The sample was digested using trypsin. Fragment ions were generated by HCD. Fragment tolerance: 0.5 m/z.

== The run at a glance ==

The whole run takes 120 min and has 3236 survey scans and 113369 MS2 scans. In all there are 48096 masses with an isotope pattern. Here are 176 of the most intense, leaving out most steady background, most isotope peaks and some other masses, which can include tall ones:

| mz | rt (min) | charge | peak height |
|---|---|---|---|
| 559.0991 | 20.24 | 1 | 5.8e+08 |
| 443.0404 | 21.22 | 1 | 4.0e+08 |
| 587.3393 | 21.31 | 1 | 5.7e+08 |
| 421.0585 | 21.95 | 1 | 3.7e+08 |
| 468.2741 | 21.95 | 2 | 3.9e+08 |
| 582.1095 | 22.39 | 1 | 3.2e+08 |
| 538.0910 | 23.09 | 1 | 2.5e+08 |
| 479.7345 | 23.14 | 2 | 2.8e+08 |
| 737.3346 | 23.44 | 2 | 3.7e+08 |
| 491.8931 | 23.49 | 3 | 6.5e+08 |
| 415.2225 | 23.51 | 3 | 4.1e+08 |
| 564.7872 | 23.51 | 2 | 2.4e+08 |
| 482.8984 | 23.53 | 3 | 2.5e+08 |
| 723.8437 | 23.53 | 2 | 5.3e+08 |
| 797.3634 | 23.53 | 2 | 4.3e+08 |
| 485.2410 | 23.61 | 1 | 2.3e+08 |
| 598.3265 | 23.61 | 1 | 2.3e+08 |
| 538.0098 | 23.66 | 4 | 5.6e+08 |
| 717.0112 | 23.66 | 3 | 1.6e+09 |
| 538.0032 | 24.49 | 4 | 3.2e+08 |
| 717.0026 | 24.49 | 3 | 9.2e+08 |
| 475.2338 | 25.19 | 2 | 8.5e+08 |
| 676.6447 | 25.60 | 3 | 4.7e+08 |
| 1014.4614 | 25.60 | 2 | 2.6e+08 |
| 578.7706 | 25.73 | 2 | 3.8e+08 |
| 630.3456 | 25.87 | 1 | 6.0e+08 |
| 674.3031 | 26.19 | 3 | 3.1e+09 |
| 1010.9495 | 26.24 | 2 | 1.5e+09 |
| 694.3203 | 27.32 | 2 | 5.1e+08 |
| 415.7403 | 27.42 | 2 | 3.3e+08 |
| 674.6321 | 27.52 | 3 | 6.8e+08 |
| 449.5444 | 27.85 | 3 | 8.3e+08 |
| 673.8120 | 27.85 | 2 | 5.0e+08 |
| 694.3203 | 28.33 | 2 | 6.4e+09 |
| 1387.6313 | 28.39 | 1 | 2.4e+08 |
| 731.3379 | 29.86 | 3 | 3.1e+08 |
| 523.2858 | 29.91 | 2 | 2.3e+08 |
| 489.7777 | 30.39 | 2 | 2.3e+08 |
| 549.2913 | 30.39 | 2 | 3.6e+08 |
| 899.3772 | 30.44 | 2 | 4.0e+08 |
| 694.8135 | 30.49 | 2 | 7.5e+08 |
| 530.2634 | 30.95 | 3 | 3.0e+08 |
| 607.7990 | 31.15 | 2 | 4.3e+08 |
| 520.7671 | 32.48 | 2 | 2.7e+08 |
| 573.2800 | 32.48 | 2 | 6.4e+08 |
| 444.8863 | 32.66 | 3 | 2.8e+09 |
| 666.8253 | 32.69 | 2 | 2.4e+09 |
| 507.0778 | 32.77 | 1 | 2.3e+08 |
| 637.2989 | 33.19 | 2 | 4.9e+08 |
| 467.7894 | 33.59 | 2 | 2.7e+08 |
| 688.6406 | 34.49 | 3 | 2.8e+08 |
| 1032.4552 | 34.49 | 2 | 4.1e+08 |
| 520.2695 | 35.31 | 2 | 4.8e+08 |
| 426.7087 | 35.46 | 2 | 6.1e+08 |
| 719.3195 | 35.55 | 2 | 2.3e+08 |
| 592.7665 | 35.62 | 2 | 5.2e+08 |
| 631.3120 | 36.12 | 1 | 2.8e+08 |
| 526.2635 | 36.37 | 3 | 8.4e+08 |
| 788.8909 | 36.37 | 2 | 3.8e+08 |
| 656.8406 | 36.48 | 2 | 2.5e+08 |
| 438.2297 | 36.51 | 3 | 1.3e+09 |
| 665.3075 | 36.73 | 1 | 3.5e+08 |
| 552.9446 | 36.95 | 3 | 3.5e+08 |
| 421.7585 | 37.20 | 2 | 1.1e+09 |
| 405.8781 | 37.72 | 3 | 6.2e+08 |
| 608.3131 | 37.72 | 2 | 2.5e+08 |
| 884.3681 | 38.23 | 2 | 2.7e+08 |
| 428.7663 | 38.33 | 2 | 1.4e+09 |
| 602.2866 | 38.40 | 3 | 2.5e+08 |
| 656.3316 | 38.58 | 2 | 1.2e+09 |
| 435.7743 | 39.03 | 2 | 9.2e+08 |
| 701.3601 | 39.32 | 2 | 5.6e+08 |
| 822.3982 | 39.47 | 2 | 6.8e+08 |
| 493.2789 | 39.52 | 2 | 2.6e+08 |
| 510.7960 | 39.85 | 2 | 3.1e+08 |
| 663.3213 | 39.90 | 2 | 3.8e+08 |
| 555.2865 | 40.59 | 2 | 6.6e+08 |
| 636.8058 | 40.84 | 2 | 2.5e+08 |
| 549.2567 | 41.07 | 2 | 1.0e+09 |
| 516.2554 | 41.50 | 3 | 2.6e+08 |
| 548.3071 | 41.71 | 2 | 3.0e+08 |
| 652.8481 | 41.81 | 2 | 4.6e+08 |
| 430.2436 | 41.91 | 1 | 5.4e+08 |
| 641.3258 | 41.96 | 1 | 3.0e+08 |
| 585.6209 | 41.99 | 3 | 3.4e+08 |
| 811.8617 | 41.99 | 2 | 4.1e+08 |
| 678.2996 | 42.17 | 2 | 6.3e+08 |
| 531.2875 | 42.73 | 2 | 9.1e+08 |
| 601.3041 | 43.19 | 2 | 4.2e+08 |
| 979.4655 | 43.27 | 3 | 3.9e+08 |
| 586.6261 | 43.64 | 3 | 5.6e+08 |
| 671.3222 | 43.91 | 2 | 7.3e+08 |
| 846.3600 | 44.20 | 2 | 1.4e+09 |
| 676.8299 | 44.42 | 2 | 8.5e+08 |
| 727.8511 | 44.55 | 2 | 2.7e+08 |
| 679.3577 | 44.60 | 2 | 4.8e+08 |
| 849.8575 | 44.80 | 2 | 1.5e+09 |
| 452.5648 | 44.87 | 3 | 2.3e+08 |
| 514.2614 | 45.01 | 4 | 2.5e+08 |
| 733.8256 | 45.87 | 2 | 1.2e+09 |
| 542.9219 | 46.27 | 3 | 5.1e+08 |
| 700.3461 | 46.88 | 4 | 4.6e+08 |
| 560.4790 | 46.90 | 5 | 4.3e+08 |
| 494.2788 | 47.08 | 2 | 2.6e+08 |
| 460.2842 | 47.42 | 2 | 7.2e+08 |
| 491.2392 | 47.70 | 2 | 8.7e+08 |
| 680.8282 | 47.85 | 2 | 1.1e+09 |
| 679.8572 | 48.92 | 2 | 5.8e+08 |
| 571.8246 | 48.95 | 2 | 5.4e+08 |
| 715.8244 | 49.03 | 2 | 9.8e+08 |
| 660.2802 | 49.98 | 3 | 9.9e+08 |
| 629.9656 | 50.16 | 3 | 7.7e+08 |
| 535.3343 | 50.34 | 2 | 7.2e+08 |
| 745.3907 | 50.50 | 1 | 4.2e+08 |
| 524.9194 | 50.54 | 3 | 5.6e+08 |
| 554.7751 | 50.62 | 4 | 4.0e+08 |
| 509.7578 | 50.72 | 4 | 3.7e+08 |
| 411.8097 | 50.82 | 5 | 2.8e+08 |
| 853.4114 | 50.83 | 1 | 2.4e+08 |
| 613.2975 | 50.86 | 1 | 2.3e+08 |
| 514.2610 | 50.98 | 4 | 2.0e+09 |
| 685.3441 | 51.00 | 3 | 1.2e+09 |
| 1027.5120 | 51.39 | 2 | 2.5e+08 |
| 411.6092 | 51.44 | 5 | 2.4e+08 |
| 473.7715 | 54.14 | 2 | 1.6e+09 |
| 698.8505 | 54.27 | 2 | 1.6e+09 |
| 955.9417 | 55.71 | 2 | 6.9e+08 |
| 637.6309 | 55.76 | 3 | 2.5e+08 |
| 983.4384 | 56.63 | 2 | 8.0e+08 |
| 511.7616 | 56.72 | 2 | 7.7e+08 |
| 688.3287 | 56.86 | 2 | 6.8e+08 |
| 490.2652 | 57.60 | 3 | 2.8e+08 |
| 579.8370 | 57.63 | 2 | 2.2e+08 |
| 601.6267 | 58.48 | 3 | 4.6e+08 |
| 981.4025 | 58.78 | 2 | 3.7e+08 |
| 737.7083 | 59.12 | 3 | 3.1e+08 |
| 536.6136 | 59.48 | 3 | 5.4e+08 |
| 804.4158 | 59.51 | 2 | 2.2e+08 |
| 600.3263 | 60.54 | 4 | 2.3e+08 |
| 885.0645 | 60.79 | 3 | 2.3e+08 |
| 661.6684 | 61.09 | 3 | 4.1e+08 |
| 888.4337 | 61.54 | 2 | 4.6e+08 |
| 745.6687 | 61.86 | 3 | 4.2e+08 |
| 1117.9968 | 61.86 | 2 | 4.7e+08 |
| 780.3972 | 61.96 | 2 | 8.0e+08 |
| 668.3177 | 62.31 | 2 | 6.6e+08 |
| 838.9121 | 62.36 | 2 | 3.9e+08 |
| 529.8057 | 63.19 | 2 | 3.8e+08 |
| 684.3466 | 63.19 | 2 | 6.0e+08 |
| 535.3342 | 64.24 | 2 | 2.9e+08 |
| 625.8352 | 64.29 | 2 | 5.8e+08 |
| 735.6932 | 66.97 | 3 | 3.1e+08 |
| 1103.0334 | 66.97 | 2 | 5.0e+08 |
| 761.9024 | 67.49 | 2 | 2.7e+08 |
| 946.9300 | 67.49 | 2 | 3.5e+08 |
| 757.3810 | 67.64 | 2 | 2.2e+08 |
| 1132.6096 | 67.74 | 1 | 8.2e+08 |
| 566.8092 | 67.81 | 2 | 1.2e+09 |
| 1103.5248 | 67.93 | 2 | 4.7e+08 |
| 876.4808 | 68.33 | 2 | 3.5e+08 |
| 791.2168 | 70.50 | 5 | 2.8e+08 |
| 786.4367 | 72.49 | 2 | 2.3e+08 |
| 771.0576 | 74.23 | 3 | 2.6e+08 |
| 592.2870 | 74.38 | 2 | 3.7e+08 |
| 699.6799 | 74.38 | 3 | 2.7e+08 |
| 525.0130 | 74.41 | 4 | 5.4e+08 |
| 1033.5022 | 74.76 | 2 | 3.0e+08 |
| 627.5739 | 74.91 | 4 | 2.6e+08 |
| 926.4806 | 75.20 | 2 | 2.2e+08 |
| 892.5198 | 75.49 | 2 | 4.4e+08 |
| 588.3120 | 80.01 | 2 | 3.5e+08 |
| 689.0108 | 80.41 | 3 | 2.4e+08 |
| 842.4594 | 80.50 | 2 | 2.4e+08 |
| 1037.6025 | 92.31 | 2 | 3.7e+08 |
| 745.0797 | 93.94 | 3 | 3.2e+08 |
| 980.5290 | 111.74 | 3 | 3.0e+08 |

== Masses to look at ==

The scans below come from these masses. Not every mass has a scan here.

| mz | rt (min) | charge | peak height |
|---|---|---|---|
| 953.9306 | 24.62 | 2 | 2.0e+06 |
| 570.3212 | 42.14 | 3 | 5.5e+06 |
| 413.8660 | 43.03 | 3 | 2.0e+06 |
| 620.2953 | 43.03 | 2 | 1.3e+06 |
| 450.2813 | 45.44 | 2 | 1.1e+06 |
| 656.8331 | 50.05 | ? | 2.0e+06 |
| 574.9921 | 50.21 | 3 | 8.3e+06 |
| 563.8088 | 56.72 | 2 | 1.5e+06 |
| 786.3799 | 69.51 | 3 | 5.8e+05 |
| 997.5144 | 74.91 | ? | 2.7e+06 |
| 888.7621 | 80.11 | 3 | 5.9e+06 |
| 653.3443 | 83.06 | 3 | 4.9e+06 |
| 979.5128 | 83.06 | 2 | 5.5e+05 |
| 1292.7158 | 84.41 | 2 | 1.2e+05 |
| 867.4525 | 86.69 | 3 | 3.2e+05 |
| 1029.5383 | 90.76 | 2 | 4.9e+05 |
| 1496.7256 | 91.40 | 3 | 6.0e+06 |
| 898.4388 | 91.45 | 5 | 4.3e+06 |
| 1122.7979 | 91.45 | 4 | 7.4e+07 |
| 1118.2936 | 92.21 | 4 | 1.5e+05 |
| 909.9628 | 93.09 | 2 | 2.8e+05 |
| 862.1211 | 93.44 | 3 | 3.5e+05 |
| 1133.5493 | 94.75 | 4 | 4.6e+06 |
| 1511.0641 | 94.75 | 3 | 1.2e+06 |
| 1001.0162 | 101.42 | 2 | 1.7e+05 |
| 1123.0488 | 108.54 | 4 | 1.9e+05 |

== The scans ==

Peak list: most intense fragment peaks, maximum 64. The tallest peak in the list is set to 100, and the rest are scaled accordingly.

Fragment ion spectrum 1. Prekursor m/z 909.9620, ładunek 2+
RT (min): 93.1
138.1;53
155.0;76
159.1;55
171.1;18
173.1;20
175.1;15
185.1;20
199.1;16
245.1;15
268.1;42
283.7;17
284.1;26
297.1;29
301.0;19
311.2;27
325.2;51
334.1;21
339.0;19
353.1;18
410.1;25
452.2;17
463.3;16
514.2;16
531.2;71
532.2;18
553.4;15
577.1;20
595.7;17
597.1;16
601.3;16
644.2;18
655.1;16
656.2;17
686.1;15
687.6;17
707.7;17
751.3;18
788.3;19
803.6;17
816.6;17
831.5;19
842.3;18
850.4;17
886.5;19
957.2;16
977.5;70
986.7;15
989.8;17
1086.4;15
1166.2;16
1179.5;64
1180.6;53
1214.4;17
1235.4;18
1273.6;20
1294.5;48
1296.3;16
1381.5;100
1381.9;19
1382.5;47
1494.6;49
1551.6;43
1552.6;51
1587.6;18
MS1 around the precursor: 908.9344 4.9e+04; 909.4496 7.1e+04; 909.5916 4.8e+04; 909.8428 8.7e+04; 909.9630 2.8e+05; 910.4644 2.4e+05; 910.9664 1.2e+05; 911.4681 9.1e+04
Labelled peaks: y1+ +R = 175.1, y4+ +GLW = 531.2, y5+ +I = 644.2, y7+ +FW = 977.5, y9+ +SD = 1179.5, y10+ +D = 1294.5, y11+ +S = 1381.5, y12+ +I = 1494.6, y13+ +G = 1551.6, b2+ +PG = 155.0, b3+ +I = 268.1, b4+ +G = 325.2, b9+ = 842.3, y4-NH3+ = 514.2, a4+ = 297.1, a5+ = 410.1, immonium W = 159.1, y4+ isotope = 532.2, y9+ isotope = 1180.6, y13+ isotope = 1552.6
ID: PGIGISDSDFWIGLWR (0.99)

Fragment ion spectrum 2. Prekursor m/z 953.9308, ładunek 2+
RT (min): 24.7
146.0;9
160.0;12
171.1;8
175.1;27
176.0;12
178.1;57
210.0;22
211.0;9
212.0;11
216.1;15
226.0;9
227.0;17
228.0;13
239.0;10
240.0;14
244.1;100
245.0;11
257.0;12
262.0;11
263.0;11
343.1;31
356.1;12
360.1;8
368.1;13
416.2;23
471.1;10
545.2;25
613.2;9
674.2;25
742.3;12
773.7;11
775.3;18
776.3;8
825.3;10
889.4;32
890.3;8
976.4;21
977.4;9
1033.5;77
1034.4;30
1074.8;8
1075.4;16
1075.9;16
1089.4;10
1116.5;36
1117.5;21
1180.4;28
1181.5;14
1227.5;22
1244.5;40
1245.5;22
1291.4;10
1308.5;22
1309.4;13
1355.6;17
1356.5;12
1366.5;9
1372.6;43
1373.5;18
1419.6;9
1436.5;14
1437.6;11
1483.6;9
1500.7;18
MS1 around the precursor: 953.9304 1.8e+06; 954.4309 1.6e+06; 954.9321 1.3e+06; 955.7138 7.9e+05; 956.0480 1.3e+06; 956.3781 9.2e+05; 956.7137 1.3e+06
Labelled peaks: y1+ +R = 175.1, y3+ +QI = 416.2, y4+ +E = 545.2, y5+ +E = 674.2, y6+ +T = 775.3, y7+ +N = 889.4, y8+ +S = 976.4, y9+ +G = 1033.5, y10+ +M[+15.9949] = 1180.4, y11+ +Q = 1308.5, y12+ +Q = 1436.5, b2+ +DQ = 244.1, b3+ +V = 343.1, b4+ +Q = 471.1, y11-NH3+ = 1291.4, b2-H2O+ = 226.0, b2-NH3+ = 227.0, a2+ = 216.1, y6+ isotope = 776.3, y7+ isotope = 890.3, y8+ isotope = 977.4, y9+ isotope = 1034.4, y10+ isotope = 1181.5, y11+ isotope = 1309.4, y12+ isotope = 1437.6
ID: DQVQQQM[+15.9949]GSNTEEQIR (0.99)

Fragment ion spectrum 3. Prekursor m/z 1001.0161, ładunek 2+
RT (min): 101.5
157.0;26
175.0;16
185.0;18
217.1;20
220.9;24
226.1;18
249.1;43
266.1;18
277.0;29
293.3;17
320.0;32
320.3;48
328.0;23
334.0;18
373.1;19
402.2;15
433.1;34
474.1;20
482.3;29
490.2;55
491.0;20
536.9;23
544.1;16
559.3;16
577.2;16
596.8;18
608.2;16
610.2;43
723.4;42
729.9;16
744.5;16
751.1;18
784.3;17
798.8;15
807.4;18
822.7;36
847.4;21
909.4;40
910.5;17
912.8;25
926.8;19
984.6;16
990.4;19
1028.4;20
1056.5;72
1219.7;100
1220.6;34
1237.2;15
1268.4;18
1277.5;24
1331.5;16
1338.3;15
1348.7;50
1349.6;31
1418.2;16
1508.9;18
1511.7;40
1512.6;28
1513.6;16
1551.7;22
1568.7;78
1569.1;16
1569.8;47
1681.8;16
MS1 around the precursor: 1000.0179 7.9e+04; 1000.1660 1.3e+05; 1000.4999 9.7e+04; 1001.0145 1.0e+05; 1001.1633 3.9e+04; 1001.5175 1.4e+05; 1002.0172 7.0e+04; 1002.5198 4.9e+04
Labelled peaks: y1+ +R = 175.0, y4+ +HLG = 482.3, y5+ +Q = 610.2, y6+ +I = 723.4, y8+ +SV = 909.4, y9+ +F = 1056.5, y10+ +Y = 1219.7, y11+ +E = 1348.7, y12+ +Y = 1511.7, y13+ +G = 1568.7, y14+ +L = 1681.8, b1+ +[+43.0058]-L = 157.0, b2+ +Y = 320.0, b3+ +L = 433.1, b4+ +G = 490.2, y13-NH3+ = 1551.7, b4+ isotope = 491.0, y8+ isotope = 910.5, y10+ isotope = 1220.6, y11+ isotope = 1349.6, y12+ isotope = 1512.6
ID: [+43.0058]-LYLGYEYFSVIQHLGR (0.85)

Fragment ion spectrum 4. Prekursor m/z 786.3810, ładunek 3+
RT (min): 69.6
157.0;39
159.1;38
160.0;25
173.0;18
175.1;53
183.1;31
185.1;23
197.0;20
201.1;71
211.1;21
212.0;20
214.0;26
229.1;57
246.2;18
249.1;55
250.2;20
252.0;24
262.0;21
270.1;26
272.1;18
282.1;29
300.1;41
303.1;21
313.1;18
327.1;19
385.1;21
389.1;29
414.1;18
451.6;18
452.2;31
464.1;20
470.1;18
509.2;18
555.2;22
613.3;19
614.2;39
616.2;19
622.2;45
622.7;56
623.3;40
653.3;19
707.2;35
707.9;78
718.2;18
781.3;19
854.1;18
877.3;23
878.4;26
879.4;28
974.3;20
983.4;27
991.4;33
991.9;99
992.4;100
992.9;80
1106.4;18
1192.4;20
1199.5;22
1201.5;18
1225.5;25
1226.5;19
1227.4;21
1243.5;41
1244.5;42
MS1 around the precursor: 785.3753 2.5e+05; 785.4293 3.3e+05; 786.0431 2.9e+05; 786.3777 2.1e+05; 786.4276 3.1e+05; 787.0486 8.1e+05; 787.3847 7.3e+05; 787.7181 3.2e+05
Labelled peaks: y2+ +VK = 246.2, y4+ +AF = 464.1, y9+ = 879.4, y17++ = 878.4, b8+ = 877.3, b19++ = 983.4, b21++ +FV = 1106.4
ID: YFGYAGAFKC[+57.0215]LAEGSGDVAFVK (0.70)

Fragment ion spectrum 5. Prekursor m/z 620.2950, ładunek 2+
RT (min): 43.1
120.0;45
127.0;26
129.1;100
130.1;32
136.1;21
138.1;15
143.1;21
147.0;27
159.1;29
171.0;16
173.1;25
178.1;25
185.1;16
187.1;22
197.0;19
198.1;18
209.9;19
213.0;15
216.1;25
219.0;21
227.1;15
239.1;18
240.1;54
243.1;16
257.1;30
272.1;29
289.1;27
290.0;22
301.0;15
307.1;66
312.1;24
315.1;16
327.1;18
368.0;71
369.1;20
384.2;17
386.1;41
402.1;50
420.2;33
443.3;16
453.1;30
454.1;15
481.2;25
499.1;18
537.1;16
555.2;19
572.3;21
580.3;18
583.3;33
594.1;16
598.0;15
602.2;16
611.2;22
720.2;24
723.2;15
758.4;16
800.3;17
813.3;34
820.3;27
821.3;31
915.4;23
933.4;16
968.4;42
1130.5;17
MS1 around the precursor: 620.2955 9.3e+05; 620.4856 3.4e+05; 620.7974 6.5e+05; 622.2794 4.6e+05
Labelled peaks: y1+ +K = 147.0, y2+ +C[+57.0215] = 307.1, y3+ +I = 420.2, y4+ +Y = 583.3, y5+ +H = 720.2, y6+ +T = 821.3, y7+ +F = 968.4, b2+ +GD = 173.1, b3+ +V = 272.1, b7+ = 820.3, b8+ +I = 933.4, y1-H2O+ = 129.1, y2-H2O+ = 289.1, b8-H2O+ = 915.4, precursor-H2O++ = 611.2, immonium F = 120.0, immonium Y = 136.1
ID: GDVFTHYIC[+57.0215]K (0.99)

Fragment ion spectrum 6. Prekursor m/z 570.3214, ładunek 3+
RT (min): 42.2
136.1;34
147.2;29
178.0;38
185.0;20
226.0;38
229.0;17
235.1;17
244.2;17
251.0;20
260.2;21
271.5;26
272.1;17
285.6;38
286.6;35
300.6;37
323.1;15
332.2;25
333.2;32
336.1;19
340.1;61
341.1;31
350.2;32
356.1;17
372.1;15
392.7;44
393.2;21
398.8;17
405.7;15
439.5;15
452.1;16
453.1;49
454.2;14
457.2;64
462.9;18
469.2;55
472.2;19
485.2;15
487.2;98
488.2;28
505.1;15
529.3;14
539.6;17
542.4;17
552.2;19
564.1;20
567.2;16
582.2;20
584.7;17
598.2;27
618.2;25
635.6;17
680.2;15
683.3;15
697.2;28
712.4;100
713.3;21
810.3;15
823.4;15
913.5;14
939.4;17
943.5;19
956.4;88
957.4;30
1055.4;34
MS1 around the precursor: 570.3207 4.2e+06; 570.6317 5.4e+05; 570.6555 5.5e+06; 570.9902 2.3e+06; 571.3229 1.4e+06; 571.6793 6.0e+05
Labelled peaks: y1+ +K = 147.2, y2+ +I = 260.2, y4+ +PK = 485.2, y5+ +G = 542.4, y8+++ +NLE = 300.6, y10++ +DL = 564.1, b3+ +ISA = 272.1, b11++ = 584.7, a3+ = 244.2
ID: ISAPDVDLNLEGPKIK (0.65)

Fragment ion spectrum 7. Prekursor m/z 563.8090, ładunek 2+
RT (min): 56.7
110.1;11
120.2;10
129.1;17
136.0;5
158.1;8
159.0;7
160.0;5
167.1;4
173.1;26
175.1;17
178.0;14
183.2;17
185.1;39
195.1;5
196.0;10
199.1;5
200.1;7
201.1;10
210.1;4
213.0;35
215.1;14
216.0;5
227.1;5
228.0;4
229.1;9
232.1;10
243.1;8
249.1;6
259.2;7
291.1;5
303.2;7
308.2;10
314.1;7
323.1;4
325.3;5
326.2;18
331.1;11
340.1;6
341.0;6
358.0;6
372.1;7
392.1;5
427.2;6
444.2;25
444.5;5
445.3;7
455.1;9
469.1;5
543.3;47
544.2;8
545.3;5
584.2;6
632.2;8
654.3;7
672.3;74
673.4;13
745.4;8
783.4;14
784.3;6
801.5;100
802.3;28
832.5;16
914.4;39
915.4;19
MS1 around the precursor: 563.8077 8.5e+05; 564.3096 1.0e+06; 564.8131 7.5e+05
Labelled peaks: y1+ +R = 175.1, y2+ +G = 232.1, y3+ +V = 331.1, y4+ +I = 444.2, y5+ +V = 543.3, y6+ +E = 672.3, y7+ +E = 801.5, y8+ +L = 914.4, b2+ +DP = 213.0, b3+ +L = 326.2, b4+ +E = 455.1, b5+ +E = 584.2, y1-NH3+ = 158.1, y2-NH3+ = 215.1, y3-NH3+ = 314.1, y6-H2O+ = 654.3, y7-H2O+ = 783.4, b2-H2O+ = 195.1, b2-NH3+ = 196.0, b3-H2O+ = 308.2, a2+ = 185.1, y5+ isotope = 544.2, y6+ isotope = 673.4, y7+ isotope = 802.3, y8+ isotope = 915.4
ID: DPLEEVIVGR (0.99)

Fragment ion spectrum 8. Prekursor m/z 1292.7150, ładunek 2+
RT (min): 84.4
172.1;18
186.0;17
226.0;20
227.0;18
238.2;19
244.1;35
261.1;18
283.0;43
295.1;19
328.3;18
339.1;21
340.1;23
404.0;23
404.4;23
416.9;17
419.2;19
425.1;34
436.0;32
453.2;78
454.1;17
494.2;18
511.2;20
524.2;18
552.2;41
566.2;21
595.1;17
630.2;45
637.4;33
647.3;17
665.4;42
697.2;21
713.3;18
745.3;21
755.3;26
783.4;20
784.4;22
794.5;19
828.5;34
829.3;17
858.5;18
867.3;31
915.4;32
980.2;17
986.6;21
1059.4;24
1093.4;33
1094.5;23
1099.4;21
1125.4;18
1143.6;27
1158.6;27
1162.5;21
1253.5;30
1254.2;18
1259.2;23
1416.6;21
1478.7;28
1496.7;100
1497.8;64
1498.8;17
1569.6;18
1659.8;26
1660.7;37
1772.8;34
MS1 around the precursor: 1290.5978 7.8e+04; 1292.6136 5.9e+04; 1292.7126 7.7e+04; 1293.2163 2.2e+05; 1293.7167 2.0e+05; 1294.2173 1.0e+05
Labelled peaks: y2+ +PK = 244.1, y3+ +C[+57.0215] = 404.0, y5+ +II = 630.2, y6+ +D = 745.3, y7+ +L = 858.5, y8+ +K = 986.6, y10+ +GD = 1158.6, y13+ +PQI = 1496.7, y14+ +Y = 1659.8, y15+ +L = 1772.8, b2+ +FL = 261.1, b7+ = 713.3, y2-H2O+ = 226.0, y11-H2O+ = 1253.5, y13-H2O+ = 1478.7, b3-H2O+ = 340.1, a8+ = 784.4, y13+ isotope = 1497.8
ID: FLPGQGLVLYPQIGDKLDIIC[+57.0215]PK (0.99)

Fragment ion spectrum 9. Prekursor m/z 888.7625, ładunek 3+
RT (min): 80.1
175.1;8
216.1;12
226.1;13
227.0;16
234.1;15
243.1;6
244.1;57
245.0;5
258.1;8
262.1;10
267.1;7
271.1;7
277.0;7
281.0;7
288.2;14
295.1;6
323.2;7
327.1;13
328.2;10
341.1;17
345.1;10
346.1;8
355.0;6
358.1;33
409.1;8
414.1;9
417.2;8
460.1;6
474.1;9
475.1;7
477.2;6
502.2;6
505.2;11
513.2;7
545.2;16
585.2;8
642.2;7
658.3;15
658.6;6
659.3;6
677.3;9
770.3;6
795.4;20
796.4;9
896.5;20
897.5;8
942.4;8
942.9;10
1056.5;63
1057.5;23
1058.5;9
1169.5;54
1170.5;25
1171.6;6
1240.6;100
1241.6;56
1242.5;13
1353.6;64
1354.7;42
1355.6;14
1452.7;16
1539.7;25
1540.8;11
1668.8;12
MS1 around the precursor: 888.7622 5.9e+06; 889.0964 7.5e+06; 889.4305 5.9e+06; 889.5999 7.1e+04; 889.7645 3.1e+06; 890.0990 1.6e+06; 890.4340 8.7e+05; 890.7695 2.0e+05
Labelled peaks: y1+ +R = 175.1, y2+ +L = 288.2, y3+ +E = 417.2, y4+ +Q = 545.2, y5+ +L = 658.3, y6+ +H = 795.4, y7+ +T = 896.5, y8+ +C[+57.0215] = 1056.5, y9+ +L = 1169.5, y9++ = 585.2, y10+ +A = 1240.6, y11+ +I = 1353.6, y11++ = 677.3, y12+ +V = 1452.7, y13+ +S = 1539.7, y13++ = 770.3, y14+ +E = 1668.8, y16++ +SQ = 942.9, b2+ +DQ = 244.1, b3+ +N = 358.1, b4+ +F = 505.2, y2-NH3+ = 271.1, b2-H2O+ = 226.1, b2-NH3+ = 227.0, b3-NH3+ = 341.1, a2+ = 216.1, a4+ = 477.2, y6+ isotope = 796.4, y7+ isotope = 897.5, y8+ isotope = 1057.5, y9+ isotope = 1170.5, y10+ isotope = 1241.6, y11+ isotope = 1354.7, y13+ isotope = 1540.8
ID: DQNFFESQESVIALC[+57.0215]THLQELR (0.99)

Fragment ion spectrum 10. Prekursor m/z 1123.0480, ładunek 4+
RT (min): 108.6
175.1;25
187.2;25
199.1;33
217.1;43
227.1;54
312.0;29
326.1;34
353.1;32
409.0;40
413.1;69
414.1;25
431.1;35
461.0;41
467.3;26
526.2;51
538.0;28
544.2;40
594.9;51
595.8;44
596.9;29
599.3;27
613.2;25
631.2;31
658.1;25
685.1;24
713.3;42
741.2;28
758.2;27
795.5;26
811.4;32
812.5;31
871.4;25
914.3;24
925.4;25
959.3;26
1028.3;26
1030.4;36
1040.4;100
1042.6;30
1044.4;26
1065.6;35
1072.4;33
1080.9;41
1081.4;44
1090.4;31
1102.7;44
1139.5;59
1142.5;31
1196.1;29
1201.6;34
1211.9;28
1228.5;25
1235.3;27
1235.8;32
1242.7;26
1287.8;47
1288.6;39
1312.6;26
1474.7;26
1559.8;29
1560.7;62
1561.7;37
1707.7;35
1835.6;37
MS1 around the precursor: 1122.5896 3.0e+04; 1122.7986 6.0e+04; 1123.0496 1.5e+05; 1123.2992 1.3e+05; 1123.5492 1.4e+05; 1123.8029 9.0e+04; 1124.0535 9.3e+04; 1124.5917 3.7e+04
Labelled peaks: y1+ +R = 175.1, y7+ = 811.4, y8+ +N = 925.4, y9+ +D = 1040.4, y10+ +V = 1139.5, y13+ +SWF = 1559.8, y22++ = 1287.8, b2+ +DT = 217.1, b4+ +LT = 431.1, b5+ +I = 544.2, b6+ +S = 631.2, b8++ +GK = 409.0, b10+ +PE = 1042.6, b12+ +VT = 1242.7, b3-H2O+ = 312.0, b4-H2O+ = 413.1, b5-H2O+ = 526.2, b6-H2O+ = 613.2, b4-H2O+ isotope = 414.1
ID: DTLTISGKPEVTC[+57.0215]VVVDVGQDDPEVQFSWFVDNVEVHTAR at M+1 (0.60) or DTLTISGKPEVTC[+57.0215]VVVDVGQDDPEVQ[+0.9840]FSWFVDNVEVHTAR (0.10)

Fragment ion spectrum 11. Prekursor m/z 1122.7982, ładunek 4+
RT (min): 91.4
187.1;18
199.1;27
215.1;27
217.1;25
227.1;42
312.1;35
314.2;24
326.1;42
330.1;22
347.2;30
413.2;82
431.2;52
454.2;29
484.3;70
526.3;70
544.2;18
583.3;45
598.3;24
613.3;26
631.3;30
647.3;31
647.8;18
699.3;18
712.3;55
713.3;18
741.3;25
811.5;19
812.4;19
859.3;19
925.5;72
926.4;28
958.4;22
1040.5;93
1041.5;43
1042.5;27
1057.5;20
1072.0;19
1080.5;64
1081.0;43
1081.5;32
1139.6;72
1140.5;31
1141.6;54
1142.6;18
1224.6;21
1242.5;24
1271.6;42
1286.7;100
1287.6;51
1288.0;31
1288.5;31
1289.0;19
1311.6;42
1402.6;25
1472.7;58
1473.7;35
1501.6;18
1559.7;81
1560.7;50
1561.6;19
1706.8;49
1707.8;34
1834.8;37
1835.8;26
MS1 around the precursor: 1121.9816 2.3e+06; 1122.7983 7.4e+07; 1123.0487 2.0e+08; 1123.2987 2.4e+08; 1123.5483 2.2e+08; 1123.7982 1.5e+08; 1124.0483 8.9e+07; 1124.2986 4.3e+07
Labelled peaks: y3+ +TAR = 347.2, y4+ +H = 484.3, y5+ +V = 583.3, y6+ +E = 712.3, y7+ +V = 811.5, y8+ +N = 925.5, y9+ +D = 1040.5, y10+ +V = 1139.6, y11+ +F = 1286.7, y12+ +W = 1472.7, y13+ +S = 1559.7, y14+ +F = 1706.8, y15+ +Q = 1834.8, y18++ +PEV = 1080.5, y22++ = 1288.0, y22+++ = 859.3, b2+ +DT = 217.1, b3+ +L = 330.1, b4+ +T = 431.2, b5+ +I = 544.2, b6+ +S = 631.3, b11+ = 1141.6, b12+ +T = 1242.5, b13+ +C[+57.0215] = 1402.6, b14+ +V = 1501.6, b2-H2O+ = 199.1, b3-H2O+ = 312.1, b4-H2O+ = 413.2, b5-H2O+ = 526.3, b6-H2O+ = 613.3, b12-H2O+ = 1224.6, y6+ isotope = 713.3, y8+ isotope = 926.4, y9+ isotope = 1041.5, y10+ isotope = 1140.5, b11+ isotope = 1142.6, y11+ isotope = 1287.6, y12+ isotope = 1473.7, y13+ isotope = 1560.7, y14+ isotope = 1707.8, y15+ isotope = 1835.8
ID: DTLTISGKPEVTC[+57.0215]VVVDVGQDDPEVQFSWFVDNVEVHTAR (0.99)

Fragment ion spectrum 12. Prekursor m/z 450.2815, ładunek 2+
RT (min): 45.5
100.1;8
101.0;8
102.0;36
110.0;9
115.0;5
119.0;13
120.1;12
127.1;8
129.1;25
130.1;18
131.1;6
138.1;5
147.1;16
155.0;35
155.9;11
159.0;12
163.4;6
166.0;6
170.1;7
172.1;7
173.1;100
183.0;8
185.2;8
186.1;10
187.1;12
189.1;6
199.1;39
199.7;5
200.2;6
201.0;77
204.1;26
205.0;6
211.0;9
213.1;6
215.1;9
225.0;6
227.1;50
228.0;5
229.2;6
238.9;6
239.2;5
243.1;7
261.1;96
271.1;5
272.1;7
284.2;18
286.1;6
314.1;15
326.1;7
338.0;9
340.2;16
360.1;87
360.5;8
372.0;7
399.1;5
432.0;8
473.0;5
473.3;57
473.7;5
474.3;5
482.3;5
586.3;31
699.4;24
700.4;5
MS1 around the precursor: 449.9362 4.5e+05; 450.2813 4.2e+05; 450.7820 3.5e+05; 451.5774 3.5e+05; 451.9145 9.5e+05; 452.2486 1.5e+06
Labelled peaks: y1+ +K = 147.1, y2+ +G = 204.1, y3+ +G = 261.1, y4+ +V = 360.1, y5+ +I = 473.3, y6+ +I = 586.3, y7+ +L = 699.4, b2+ +AE = 201.0, b3+ +L = 314.1, y1-H2O+ = 129.1, y2-H2O+ = 186.1, y2-NH3+ = 187.1, y3-H2O+ = 243.1, b2-H2O+ = 183.0, a2+ = 173.1, a3+ = 286.1, y7+ isotope = 700.4
ID: AELIIVGGK (0.99)

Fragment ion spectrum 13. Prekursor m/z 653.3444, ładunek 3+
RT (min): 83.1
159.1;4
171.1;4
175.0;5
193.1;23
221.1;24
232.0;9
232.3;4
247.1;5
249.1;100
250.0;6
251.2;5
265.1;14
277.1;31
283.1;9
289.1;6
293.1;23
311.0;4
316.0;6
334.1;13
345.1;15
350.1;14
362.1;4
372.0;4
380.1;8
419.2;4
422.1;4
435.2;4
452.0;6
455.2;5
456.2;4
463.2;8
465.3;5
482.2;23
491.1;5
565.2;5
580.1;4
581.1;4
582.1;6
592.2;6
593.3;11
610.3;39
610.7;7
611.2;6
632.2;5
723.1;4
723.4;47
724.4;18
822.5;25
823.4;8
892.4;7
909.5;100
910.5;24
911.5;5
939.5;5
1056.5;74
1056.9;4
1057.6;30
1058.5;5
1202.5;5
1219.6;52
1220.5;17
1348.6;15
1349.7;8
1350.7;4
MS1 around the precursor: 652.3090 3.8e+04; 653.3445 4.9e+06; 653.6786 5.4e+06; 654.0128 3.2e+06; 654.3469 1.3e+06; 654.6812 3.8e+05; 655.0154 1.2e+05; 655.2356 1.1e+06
Against scan 3, this peptide measures about 43.01 Da lighter. Recurring here: that scan's y1+, y4+, y6+, y8+, y9+ and y10+. Shifted by that mass: scan 3's b2+ to 277.1.
Labelled peaks: y1+ +R = 175.0, y2+ +G = 232.0, y3+ +L = 345.1, y4+ +H = 482.2, y6+ +IQ = 723.4, y7+ +V = 822.5, y8+ +S = 909.5, y8++ = 455.2, y9+ +F = 1056.5, y10+ +Y = 1219.6, b2+ +LY = 277.1, y4-NH3+ = 465.3, y5-NH3+ = 593.3, y10-NH3+ = 1202.5, a2+ = 249.1, a4+ = 419.2, y5+ or b5+ = 610.3, y11+ or b11+ = 1348.6, y6+ isotope = 724.4, y7+ isotope = 823.4, y8+ isotope = 910.5, y10+ isotope = 1220.5
ID: LYLGYEYFSVIQHLGR (0.99)

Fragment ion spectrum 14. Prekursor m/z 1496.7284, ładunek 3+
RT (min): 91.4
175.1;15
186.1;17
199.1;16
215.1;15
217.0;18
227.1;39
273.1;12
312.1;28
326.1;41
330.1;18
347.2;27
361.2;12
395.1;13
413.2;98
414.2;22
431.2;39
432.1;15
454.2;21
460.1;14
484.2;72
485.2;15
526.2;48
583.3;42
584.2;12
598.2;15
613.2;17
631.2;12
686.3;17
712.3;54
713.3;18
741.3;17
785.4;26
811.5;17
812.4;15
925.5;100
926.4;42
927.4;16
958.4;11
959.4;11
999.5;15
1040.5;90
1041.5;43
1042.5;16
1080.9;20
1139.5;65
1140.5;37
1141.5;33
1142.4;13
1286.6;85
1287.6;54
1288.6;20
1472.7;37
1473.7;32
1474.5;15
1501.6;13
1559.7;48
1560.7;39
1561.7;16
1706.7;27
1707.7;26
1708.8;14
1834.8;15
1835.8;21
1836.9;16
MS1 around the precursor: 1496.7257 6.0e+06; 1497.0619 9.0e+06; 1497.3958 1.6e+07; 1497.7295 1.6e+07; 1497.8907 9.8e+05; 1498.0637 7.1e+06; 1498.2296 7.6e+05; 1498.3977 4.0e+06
The same neutral mass as scan 11, in a different charge state and at about the same time. Shared peaks include that scan's y8+, y9+, y10+, y11+, y12+, y13+, y14+ and y15+.
Labelled peaks: y1+ +R = 175.1, y3+ +TA = 347.2, y4+ +H = 484.2, y5+ +V = 583.3, y6+ +E = 712.3, y7+ +V = 811.5, y8+ +N = 925.5, y9+ +D = 1040.5, y10+ +V = 1139.5, y11+ +F = 1286.6, y12+ +W = 1472.7, y13+ +S = 1559.7, y14+ +F = 1706.7, y15+ +Q = 1834.8, b2+ +DT = 217.0, b3+ +L = 330.1, b4+ +T = 431.2, b6+ +IS = 631.2, b14+ = 1501.6, b2-H2O+ = 199.1, b3-H2O+ = 312.1, b4-H2O+ = 413.2, b5-H2O+ = 526.2, b4-H2O+ isotope = 414.2, b4+ isotope = 432.1, y4+ isotope = 485.2, y5+ isotope = 584.2, y6+ isotope = 713.3, y8+ isotope = 926.4, y9+ isotope = 1041.5, y10+ isotope = 1140.5, y11+ isotope = 1287.6, y12+ isotope = 1473.7, y13+ isotope = 1560.7, y14+ isotope = 1707.7
ID: DTLTISGKPEVTC[+57.0215]VVVDVGQDDPEVQFSWFVDNVEVHTAR (0.99)

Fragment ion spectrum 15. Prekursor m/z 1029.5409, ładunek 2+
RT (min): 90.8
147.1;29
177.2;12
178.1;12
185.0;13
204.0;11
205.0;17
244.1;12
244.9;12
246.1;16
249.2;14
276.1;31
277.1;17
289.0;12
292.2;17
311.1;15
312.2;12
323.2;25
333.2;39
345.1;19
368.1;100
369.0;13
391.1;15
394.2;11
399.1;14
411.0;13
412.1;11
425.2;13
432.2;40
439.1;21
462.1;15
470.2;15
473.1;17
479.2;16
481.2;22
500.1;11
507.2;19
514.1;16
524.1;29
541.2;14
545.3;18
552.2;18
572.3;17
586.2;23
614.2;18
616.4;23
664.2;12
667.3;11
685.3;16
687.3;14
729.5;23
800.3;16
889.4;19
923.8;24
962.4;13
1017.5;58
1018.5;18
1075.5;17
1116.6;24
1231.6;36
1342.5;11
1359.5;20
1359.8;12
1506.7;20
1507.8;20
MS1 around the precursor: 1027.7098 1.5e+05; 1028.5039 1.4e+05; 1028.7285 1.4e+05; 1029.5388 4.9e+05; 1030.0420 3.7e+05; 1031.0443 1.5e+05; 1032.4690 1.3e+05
Labelled peaks: y1+ +K = 147.1, y2+ +V = 246.1, y3+ +S = 333.2, y4+ +V = 432.2, y5+ +L = 545.3, y7+ +IA = 729.5, y8+ +C[+57.0215] = 889.4, y10+ +GA = 1017.5, y11+ +V = 1116.6, y12+ +D = 1231.6, y13+ +Q = 1359.8, y14+ +F = 1506.7, b2+ +GF = 205.0, b3+ +Y = 368.1, b4+ +L = 481.2, b5+ +A = 552.2, a2+ = 177.2, a5+ = 524.1, y6+ or y12++ = 616.4, b3+ isotope = 369.0, y10+ isotope = 1018.5, y14+ isotope = 1507.8
ID: GFYLAFQDVGAC[+57.0215]IALVSVK (0.99)

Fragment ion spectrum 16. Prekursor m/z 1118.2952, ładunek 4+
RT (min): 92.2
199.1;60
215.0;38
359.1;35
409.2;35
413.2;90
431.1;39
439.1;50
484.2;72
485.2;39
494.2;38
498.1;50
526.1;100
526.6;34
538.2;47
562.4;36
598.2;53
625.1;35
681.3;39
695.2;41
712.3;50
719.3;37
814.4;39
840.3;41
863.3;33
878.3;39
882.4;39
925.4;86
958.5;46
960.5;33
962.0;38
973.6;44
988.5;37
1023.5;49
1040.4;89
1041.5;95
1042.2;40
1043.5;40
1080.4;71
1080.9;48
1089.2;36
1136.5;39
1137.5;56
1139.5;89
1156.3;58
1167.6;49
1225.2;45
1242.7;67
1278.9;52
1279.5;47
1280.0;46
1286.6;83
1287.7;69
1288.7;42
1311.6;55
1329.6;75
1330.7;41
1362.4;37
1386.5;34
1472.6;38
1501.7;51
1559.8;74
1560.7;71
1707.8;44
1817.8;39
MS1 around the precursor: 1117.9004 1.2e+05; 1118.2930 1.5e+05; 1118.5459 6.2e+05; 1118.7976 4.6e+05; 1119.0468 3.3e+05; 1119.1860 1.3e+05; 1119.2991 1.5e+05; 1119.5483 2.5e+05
Labelled peaks: y4+ = 484.2, y6+ +EV = 712.3, y8+ +NV = 925.4, y9+ +D = 1040.4, y10+ +V = 1139.5, y11+ +F = 1286.6, y12+ +W = 1472.6, y13+ +S = 1559.8, y22++ = 1278.9, y24++ +DV = 1386.5, b4+ = 431.1, b12+ = 1242.7, b14+ +C[+57.0215]V = 1501.7, b22++ = 1156.3, b4-H2O+ = 413.2, y27+++ or y9-NH3+ = 1023.5, y11+ isotope = 1287.7, y13+ isotope = 1560.7
ID: DTLTISGKPEVTC[+57.0215]VVVDVGQD[-18.0106]DPEVQFSWFVDNVEVHTAR (0.15) or DTLTISGKPEVTC[+57.0215]VVVDVGQDD[-18.0106]PEVQFSWFVDNVEVHTAR (0.15) or DTLTISGKPEVTC[+57.0215]VVVD[-18.0106]VGQDDPEVQFSWFVDNVEVHTAR (0.05)
These differ only in where the modification sits.

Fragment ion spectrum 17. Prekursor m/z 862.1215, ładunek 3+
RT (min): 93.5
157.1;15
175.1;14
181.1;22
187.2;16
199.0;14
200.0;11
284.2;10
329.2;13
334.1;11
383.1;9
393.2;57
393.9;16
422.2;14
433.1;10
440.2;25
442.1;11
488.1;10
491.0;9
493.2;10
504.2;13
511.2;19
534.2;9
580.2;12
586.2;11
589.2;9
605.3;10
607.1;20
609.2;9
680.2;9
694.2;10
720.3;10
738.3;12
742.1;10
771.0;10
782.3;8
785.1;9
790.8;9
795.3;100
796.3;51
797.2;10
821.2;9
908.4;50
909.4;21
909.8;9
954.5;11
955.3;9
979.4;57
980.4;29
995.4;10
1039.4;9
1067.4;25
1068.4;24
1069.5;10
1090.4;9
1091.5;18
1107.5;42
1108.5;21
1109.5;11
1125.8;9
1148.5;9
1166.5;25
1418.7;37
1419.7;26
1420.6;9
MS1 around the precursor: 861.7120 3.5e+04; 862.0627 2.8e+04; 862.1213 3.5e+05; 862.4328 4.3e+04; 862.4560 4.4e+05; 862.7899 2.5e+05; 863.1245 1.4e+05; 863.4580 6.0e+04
Labelled peaks: y1+ +R = 175.1, y3+ +AF = 393.2, y5+ +VD = 607.1, y6+ +M = 738.3, y7+ +G = 795.3, y8+ +L = 908.4, y9+ +A = 979.4, y10+ +Q = 1107.5, y13+ +PTL = 1418.7, b4+ = 504.2, b6+ +ES = 720.3, b7++ +Y = 442.1, b8+ +A = 954.5, b9+ +L = 1067.4, b9++ = 534.2, b10+ +V = 1166.5, b10-H2O+ = 1148.5, a5+ = 605.3, a9+ or b19++ = 1039.4, y7+ isotope = 796.3, y8+ isotope = 909.4, y9+ isotope = 980.4, y10+ isotope = 1108.5, y13+ isotope = 1419.7
ID: FKVEESYALVPTLQALGMVDAFR (0.99)

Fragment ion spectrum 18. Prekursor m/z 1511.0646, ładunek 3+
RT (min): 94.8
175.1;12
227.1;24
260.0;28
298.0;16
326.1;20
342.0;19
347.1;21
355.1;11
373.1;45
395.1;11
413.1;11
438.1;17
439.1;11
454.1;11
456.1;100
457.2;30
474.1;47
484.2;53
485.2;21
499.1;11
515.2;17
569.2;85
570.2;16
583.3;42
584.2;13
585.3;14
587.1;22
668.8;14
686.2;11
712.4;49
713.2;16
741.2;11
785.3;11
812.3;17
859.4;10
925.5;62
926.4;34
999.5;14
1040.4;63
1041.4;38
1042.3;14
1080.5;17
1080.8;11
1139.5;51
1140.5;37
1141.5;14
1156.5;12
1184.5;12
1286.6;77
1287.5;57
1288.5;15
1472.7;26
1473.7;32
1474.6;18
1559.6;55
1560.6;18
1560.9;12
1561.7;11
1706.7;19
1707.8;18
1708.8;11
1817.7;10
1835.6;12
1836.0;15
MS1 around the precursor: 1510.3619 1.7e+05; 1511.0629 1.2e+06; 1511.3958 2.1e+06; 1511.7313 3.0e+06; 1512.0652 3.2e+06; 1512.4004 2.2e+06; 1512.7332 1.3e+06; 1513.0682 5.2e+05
Against scan 11, this peptide measures about 43.01 Da heavier. Recurring here: that scan's y8+, y9+, y10+, y11+, y12+, y13+, y14+ and y18++. Moved by the same mass: that scan's b2+ to 260.0, b3+ to 373.1, b4+ to 474.1, b5+ to 587.1, b11+ to 1184.5.
Labelled peaks: y1+ +R = 175.1, y3+ +TA = 347.1, y4+ +H = 484.2, y5+ +V = 583.3, y6+ +E = 712.4, y8+ +NV = 925.5, y9+ +D = 1040.4, y10+ +V = 1139.5, y11+ +F = 1286.6, y12+ +W = 1472.7, y13+ +S = 1559.6, y14+ +F = 1706.7, y18++ = 1080.5, b2+ +[+43.0058]-DT = 260.0, b3+ +L = 373.1, b4+ +T = 474.1, b5+ +I = 587.1, b8+ +SGK = 859.4, b11+ +PEV = 1184.5, b3-H2O+ = 355.1, b4-H2O+ = 456.1, b5-H2O+ = 569.2, a11+ = 1156.5, b4-H2O+ isotope = 457.2, y4+ isotope = 485.2, b5-H2O+ isotope = 570.2, y5+ isotope = 584.2, y6+ isotope = 713.2, y8+ isotope = 926.4, y9+ isotope = 1041.4, y10+ isotope = 1140.5, y11+ isotope = 1287.5, y13+ isotope = 1560.6, y14+ isotope = 1707.8
ID: [+43.0058]-DTLTISGKPEVTC[+57.0215]VVVDVGQDDPEVQFSWFVDNVEVHTAR (0.85)

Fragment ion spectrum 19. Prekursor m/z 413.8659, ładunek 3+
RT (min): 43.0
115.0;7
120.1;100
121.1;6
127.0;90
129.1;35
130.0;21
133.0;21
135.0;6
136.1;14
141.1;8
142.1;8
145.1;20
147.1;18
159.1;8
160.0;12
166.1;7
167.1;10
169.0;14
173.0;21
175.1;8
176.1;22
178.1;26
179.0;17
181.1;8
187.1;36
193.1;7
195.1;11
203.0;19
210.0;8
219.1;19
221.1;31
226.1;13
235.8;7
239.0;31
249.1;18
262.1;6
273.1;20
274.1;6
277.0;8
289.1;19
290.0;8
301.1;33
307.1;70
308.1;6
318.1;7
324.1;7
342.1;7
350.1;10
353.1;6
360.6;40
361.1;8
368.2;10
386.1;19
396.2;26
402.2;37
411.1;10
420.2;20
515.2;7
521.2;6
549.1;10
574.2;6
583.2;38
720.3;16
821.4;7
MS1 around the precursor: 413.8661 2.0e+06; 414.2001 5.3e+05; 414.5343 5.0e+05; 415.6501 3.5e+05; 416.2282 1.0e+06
Same neutral mass as scan 5, at another charge and at about the same time. Shared peaks include that scan's b2+, y1+, y2+, y3+, y4+, y5+ and y6+.
Labelled peaks: y1+ +K = 147.1, y2+ +C[+57.0215] = 307.1, y3+ +I = 420.2, y4+ +Y = 583.2, y5+ +H = 720.3, y5++ = 360.6, y6+ +T = 821.4, b2+ +GD = 173.0, y1-H2O+ = 129.1, y2-H2O+ = 289.1, a2+ = 145.1, y6++ or b7++ = 411.1, immonium F = 120.1, immonium Y = 136.1
ID: GDVFTHYIC[+57.0215]K (0.99)

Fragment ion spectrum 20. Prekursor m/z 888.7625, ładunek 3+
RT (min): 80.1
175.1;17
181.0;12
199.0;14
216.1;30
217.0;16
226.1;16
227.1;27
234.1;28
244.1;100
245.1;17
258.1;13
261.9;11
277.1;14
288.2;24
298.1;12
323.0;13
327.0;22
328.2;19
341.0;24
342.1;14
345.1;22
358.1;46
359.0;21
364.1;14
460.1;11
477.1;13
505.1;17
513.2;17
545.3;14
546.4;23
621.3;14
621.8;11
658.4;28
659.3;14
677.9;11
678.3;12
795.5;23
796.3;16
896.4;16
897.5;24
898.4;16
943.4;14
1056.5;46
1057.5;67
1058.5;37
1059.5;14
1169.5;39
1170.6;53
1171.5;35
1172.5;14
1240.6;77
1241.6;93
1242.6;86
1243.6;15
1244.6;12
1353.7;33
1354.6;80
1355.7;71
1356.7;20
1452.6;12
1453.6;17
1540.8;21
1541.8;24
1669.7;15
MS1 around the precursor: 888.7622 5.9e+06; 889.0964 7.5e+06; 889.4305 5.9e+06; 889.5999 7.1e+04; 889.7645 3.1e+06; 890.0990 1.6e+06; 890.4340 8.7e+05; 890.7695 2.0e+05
Same precursor as scan 9 and at about the same time. Shared peaks include that scan's y4+, y5+, y6+, y7+, y8+, y9+, y10+ and y11+.
Labelled peaks: y1+ +R = 175.1, y2+ +L = 288.2, y4+ +QE = 545.3, y5+ +L = 658.4, y6+ +H = 795.5, y7+ +T = 896.4, y8+ +C[+57.0215] = 1056.5, y9+ +L = 1169.5, y10+ +A = 1240.6, y11+ +I = 1353.7, y11++ = 677.9, b2+ +DQ = 244.1, b3+ +N = 358.1, b4+ +F = 505.1, b2-H2O+ = 226.1, b2-NH3+ = 227.1, b3-NH3+ = 341.0, a2+ = 216.1, a4+ = 477.1, y5+ isotope = 659.3
ID: DQNFFESQESVIALC[+57.0215]THLQELR (0.99)

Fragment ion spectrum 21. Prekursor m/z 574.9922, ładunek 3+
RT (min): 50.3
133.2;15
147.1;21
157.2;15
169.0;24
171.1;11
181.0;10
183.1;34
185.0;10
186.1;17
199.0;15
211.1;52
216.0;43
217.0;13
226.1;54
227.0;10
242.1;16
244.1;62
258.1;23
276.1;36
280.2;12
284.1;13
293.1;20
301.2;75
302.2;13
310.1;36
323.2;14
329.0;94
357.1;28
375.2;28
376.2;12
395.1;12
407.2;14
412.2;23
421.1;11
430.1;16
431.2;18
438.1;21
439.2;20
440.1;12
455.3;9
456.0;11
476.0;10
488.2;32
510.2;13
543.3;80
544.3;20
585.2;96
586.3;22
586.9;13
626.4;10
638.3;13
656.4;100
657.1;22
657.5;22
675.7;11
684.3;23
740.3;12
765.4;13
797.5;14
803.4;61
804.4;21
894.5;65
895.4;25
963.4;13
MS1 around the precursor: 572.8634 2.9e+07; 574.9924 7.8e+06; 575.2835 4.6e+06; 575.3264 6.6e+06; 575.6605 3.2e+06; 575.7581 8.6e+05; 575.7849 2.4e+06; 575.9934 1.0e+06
Labelled peaks: y1+ +K = 147.1, y2+ +E = 276.1, y3+ +V = 375.2, y4+ +L = 488.2, y5+ +P = 585.2, y5++ = 293.1, y6+ +V = 684.3, y7+ +I = 797.5, y8+ +P = 894.5, y13++ = 740.3, b2+ +NE = 244.1, b3+ +L = 357.1, a2+ = 216.0, a3+ = 329.0, y5+ isotope = 586.3, y8+ isotope = 895.4
ID: NELQTDKPIVPLVEK (0.99)

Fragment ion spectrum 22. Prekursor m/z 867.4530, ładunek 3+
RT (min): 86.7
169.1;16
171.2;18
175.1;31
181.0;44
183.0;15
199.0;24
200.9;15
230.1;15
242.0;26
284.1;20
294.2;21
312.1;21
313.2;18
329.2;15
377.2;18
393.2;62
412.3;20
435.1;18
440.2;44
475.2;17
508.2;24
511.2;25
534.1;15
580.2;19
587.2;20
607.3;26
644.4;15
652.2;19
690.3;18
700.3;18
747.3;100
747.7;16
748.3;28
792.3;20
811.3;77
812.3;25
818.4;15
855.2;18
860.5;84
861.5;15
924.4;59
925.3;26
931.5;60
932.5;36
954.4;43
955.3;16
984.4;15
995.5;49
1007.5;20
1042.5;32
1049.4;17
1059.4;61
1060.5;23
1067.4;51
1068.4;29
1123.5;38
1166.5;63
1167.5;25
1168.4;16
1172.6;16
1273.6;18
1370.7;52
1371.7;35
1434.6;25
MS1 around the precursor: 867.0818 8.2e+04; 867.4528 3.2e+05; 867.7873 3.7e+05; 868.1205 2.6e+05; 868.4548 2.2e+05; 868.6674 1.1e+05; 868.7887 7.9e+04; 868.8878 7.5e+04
Compared with scan 17, this peptide measures about 15.99 Da heavier. The peaks in common include scan 17's b8+, b9+, b9++, b10+, y1+, y3+ and y5+. Shifted by that mass: that scan's y7+ to 811.3, y8+ to 924.4, y9+ to 995.5, y10+ to 1123.5, y13+ to 1434.6.
Labelled peaks: y1+ +R = 175.1, y3+ +AF = 393.2, y4+ +D = 508.2, y5+ +V = 607.3, y7+ +GM[+15.9949] = 811.3, y8+ +L = 924.4, y9+ +A = 995.5, y10+ +Q = 1123.5, y13+ +PTL = 1434.6, y18++ = 984.4, y22+++ = 818.4, b8+ = 954.4, b9+ +L = 1067.4, b9++ = 534.1, b10+ +V = 1166.5, b9-H2O+ or y19++ = 1049.4, y7+ isotope = 812.3, y8+ isotope = 925.3, b8+ isotope = 955.3, b9+ isotope = 1068.4, b10+ isotope = 1167.5
ID: FKVEESYALVPTLQALGM[+15.9949]VDAFR (0.99)

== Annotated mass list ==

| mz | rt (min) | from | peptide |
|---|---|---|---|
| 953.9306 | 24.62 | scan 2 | DQVQQQM[+15.9949]GSNTEEQIR |
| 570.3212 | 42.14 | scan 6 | ISAPDVDLNLEGPKIK (uncertain) |
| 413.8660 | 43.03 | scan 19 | GDVFTHYIC[+57.0215]K |
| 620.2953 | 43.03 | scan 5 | GDVFTHYIC[+57.0215]K |
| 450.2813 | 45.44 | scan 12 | AELIIVGGK |
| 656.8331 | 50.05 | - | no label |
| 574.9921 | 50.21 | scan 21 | NELQTDKPIVPLVEK |
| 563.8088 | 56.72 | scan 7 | DPLEEVIVGR |
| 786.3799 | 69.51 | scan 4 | YFGYAGAFKC[+57.0215]LAEGSGDVAFVK (uncertain) |
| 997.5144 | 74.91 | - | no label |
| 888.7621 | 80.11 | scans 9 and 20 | DQNFFESQESVIALC[+57.0215]THLQELR |
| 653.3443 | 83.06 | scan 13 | LYLGYEYFSVIQHLGR |
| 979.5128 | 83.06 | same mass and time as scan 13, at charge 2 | LYLGYEYFSVIQHLGR |
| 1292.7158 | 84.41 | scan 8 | FLPGQGLVLYPQIGDKLDIIC[+57.0215]PK |
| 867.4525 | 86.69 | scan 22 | FKVEESYALVPTLQALGM[+15.9949]VDAFR |
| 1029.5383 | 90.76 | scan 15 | GFYLAFQDVGAC[+57.0215]IALVSVK |
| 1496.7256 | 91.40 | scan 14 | DTLTISGKPEVTC[+57.0215]VVVDVGQDDPEVQFSWFVDNVEVHTAR |
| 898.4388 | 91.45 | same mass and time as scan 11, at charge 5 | DTLTISGKPEVTC[+57.0215]VVVDVGQDDPEVQFSWFVDNVEVHTAR |
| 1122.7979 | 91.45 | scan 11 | DTLTISGKPEVTC[+57.0215]VVVDVGQDDPEVQFSWFVDNVEVHTAR |
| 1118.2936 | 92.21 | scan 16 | DTLTISGKPEVTC[+57.0215]VVVDVGQD[-18.0106]DPEVQFSWFVDNVEVHTAR (only a guess) |
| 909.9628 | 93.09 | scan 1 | PGIGISDSDFWIGLWR |
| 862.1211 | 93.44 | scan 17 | FKVEESYALVPTLQALGMVDAFR |
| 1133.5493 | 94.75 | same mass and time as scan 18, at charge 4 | [+43.0058]-DTLTISGKPEVTC[+57.0215]VVVDVGQDDPEVQFSWFVDNVEVHTAR |
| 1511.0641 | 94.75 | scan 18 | [+43.0058]-DTLTISGKPEVTC[+57.0215]VVVDVGQDDPEVQFSWFVDNVEVHTAR |
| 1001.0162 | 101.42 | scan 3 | [+43.0058]-LYLGYEYFSVIQHLGR |
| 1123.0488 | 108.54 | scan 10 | DTLTISGKPEVTC[+57.0215]VVVDVGQDDPEVQFSWFVDNVEVHTAR at M+1 (uncertain) |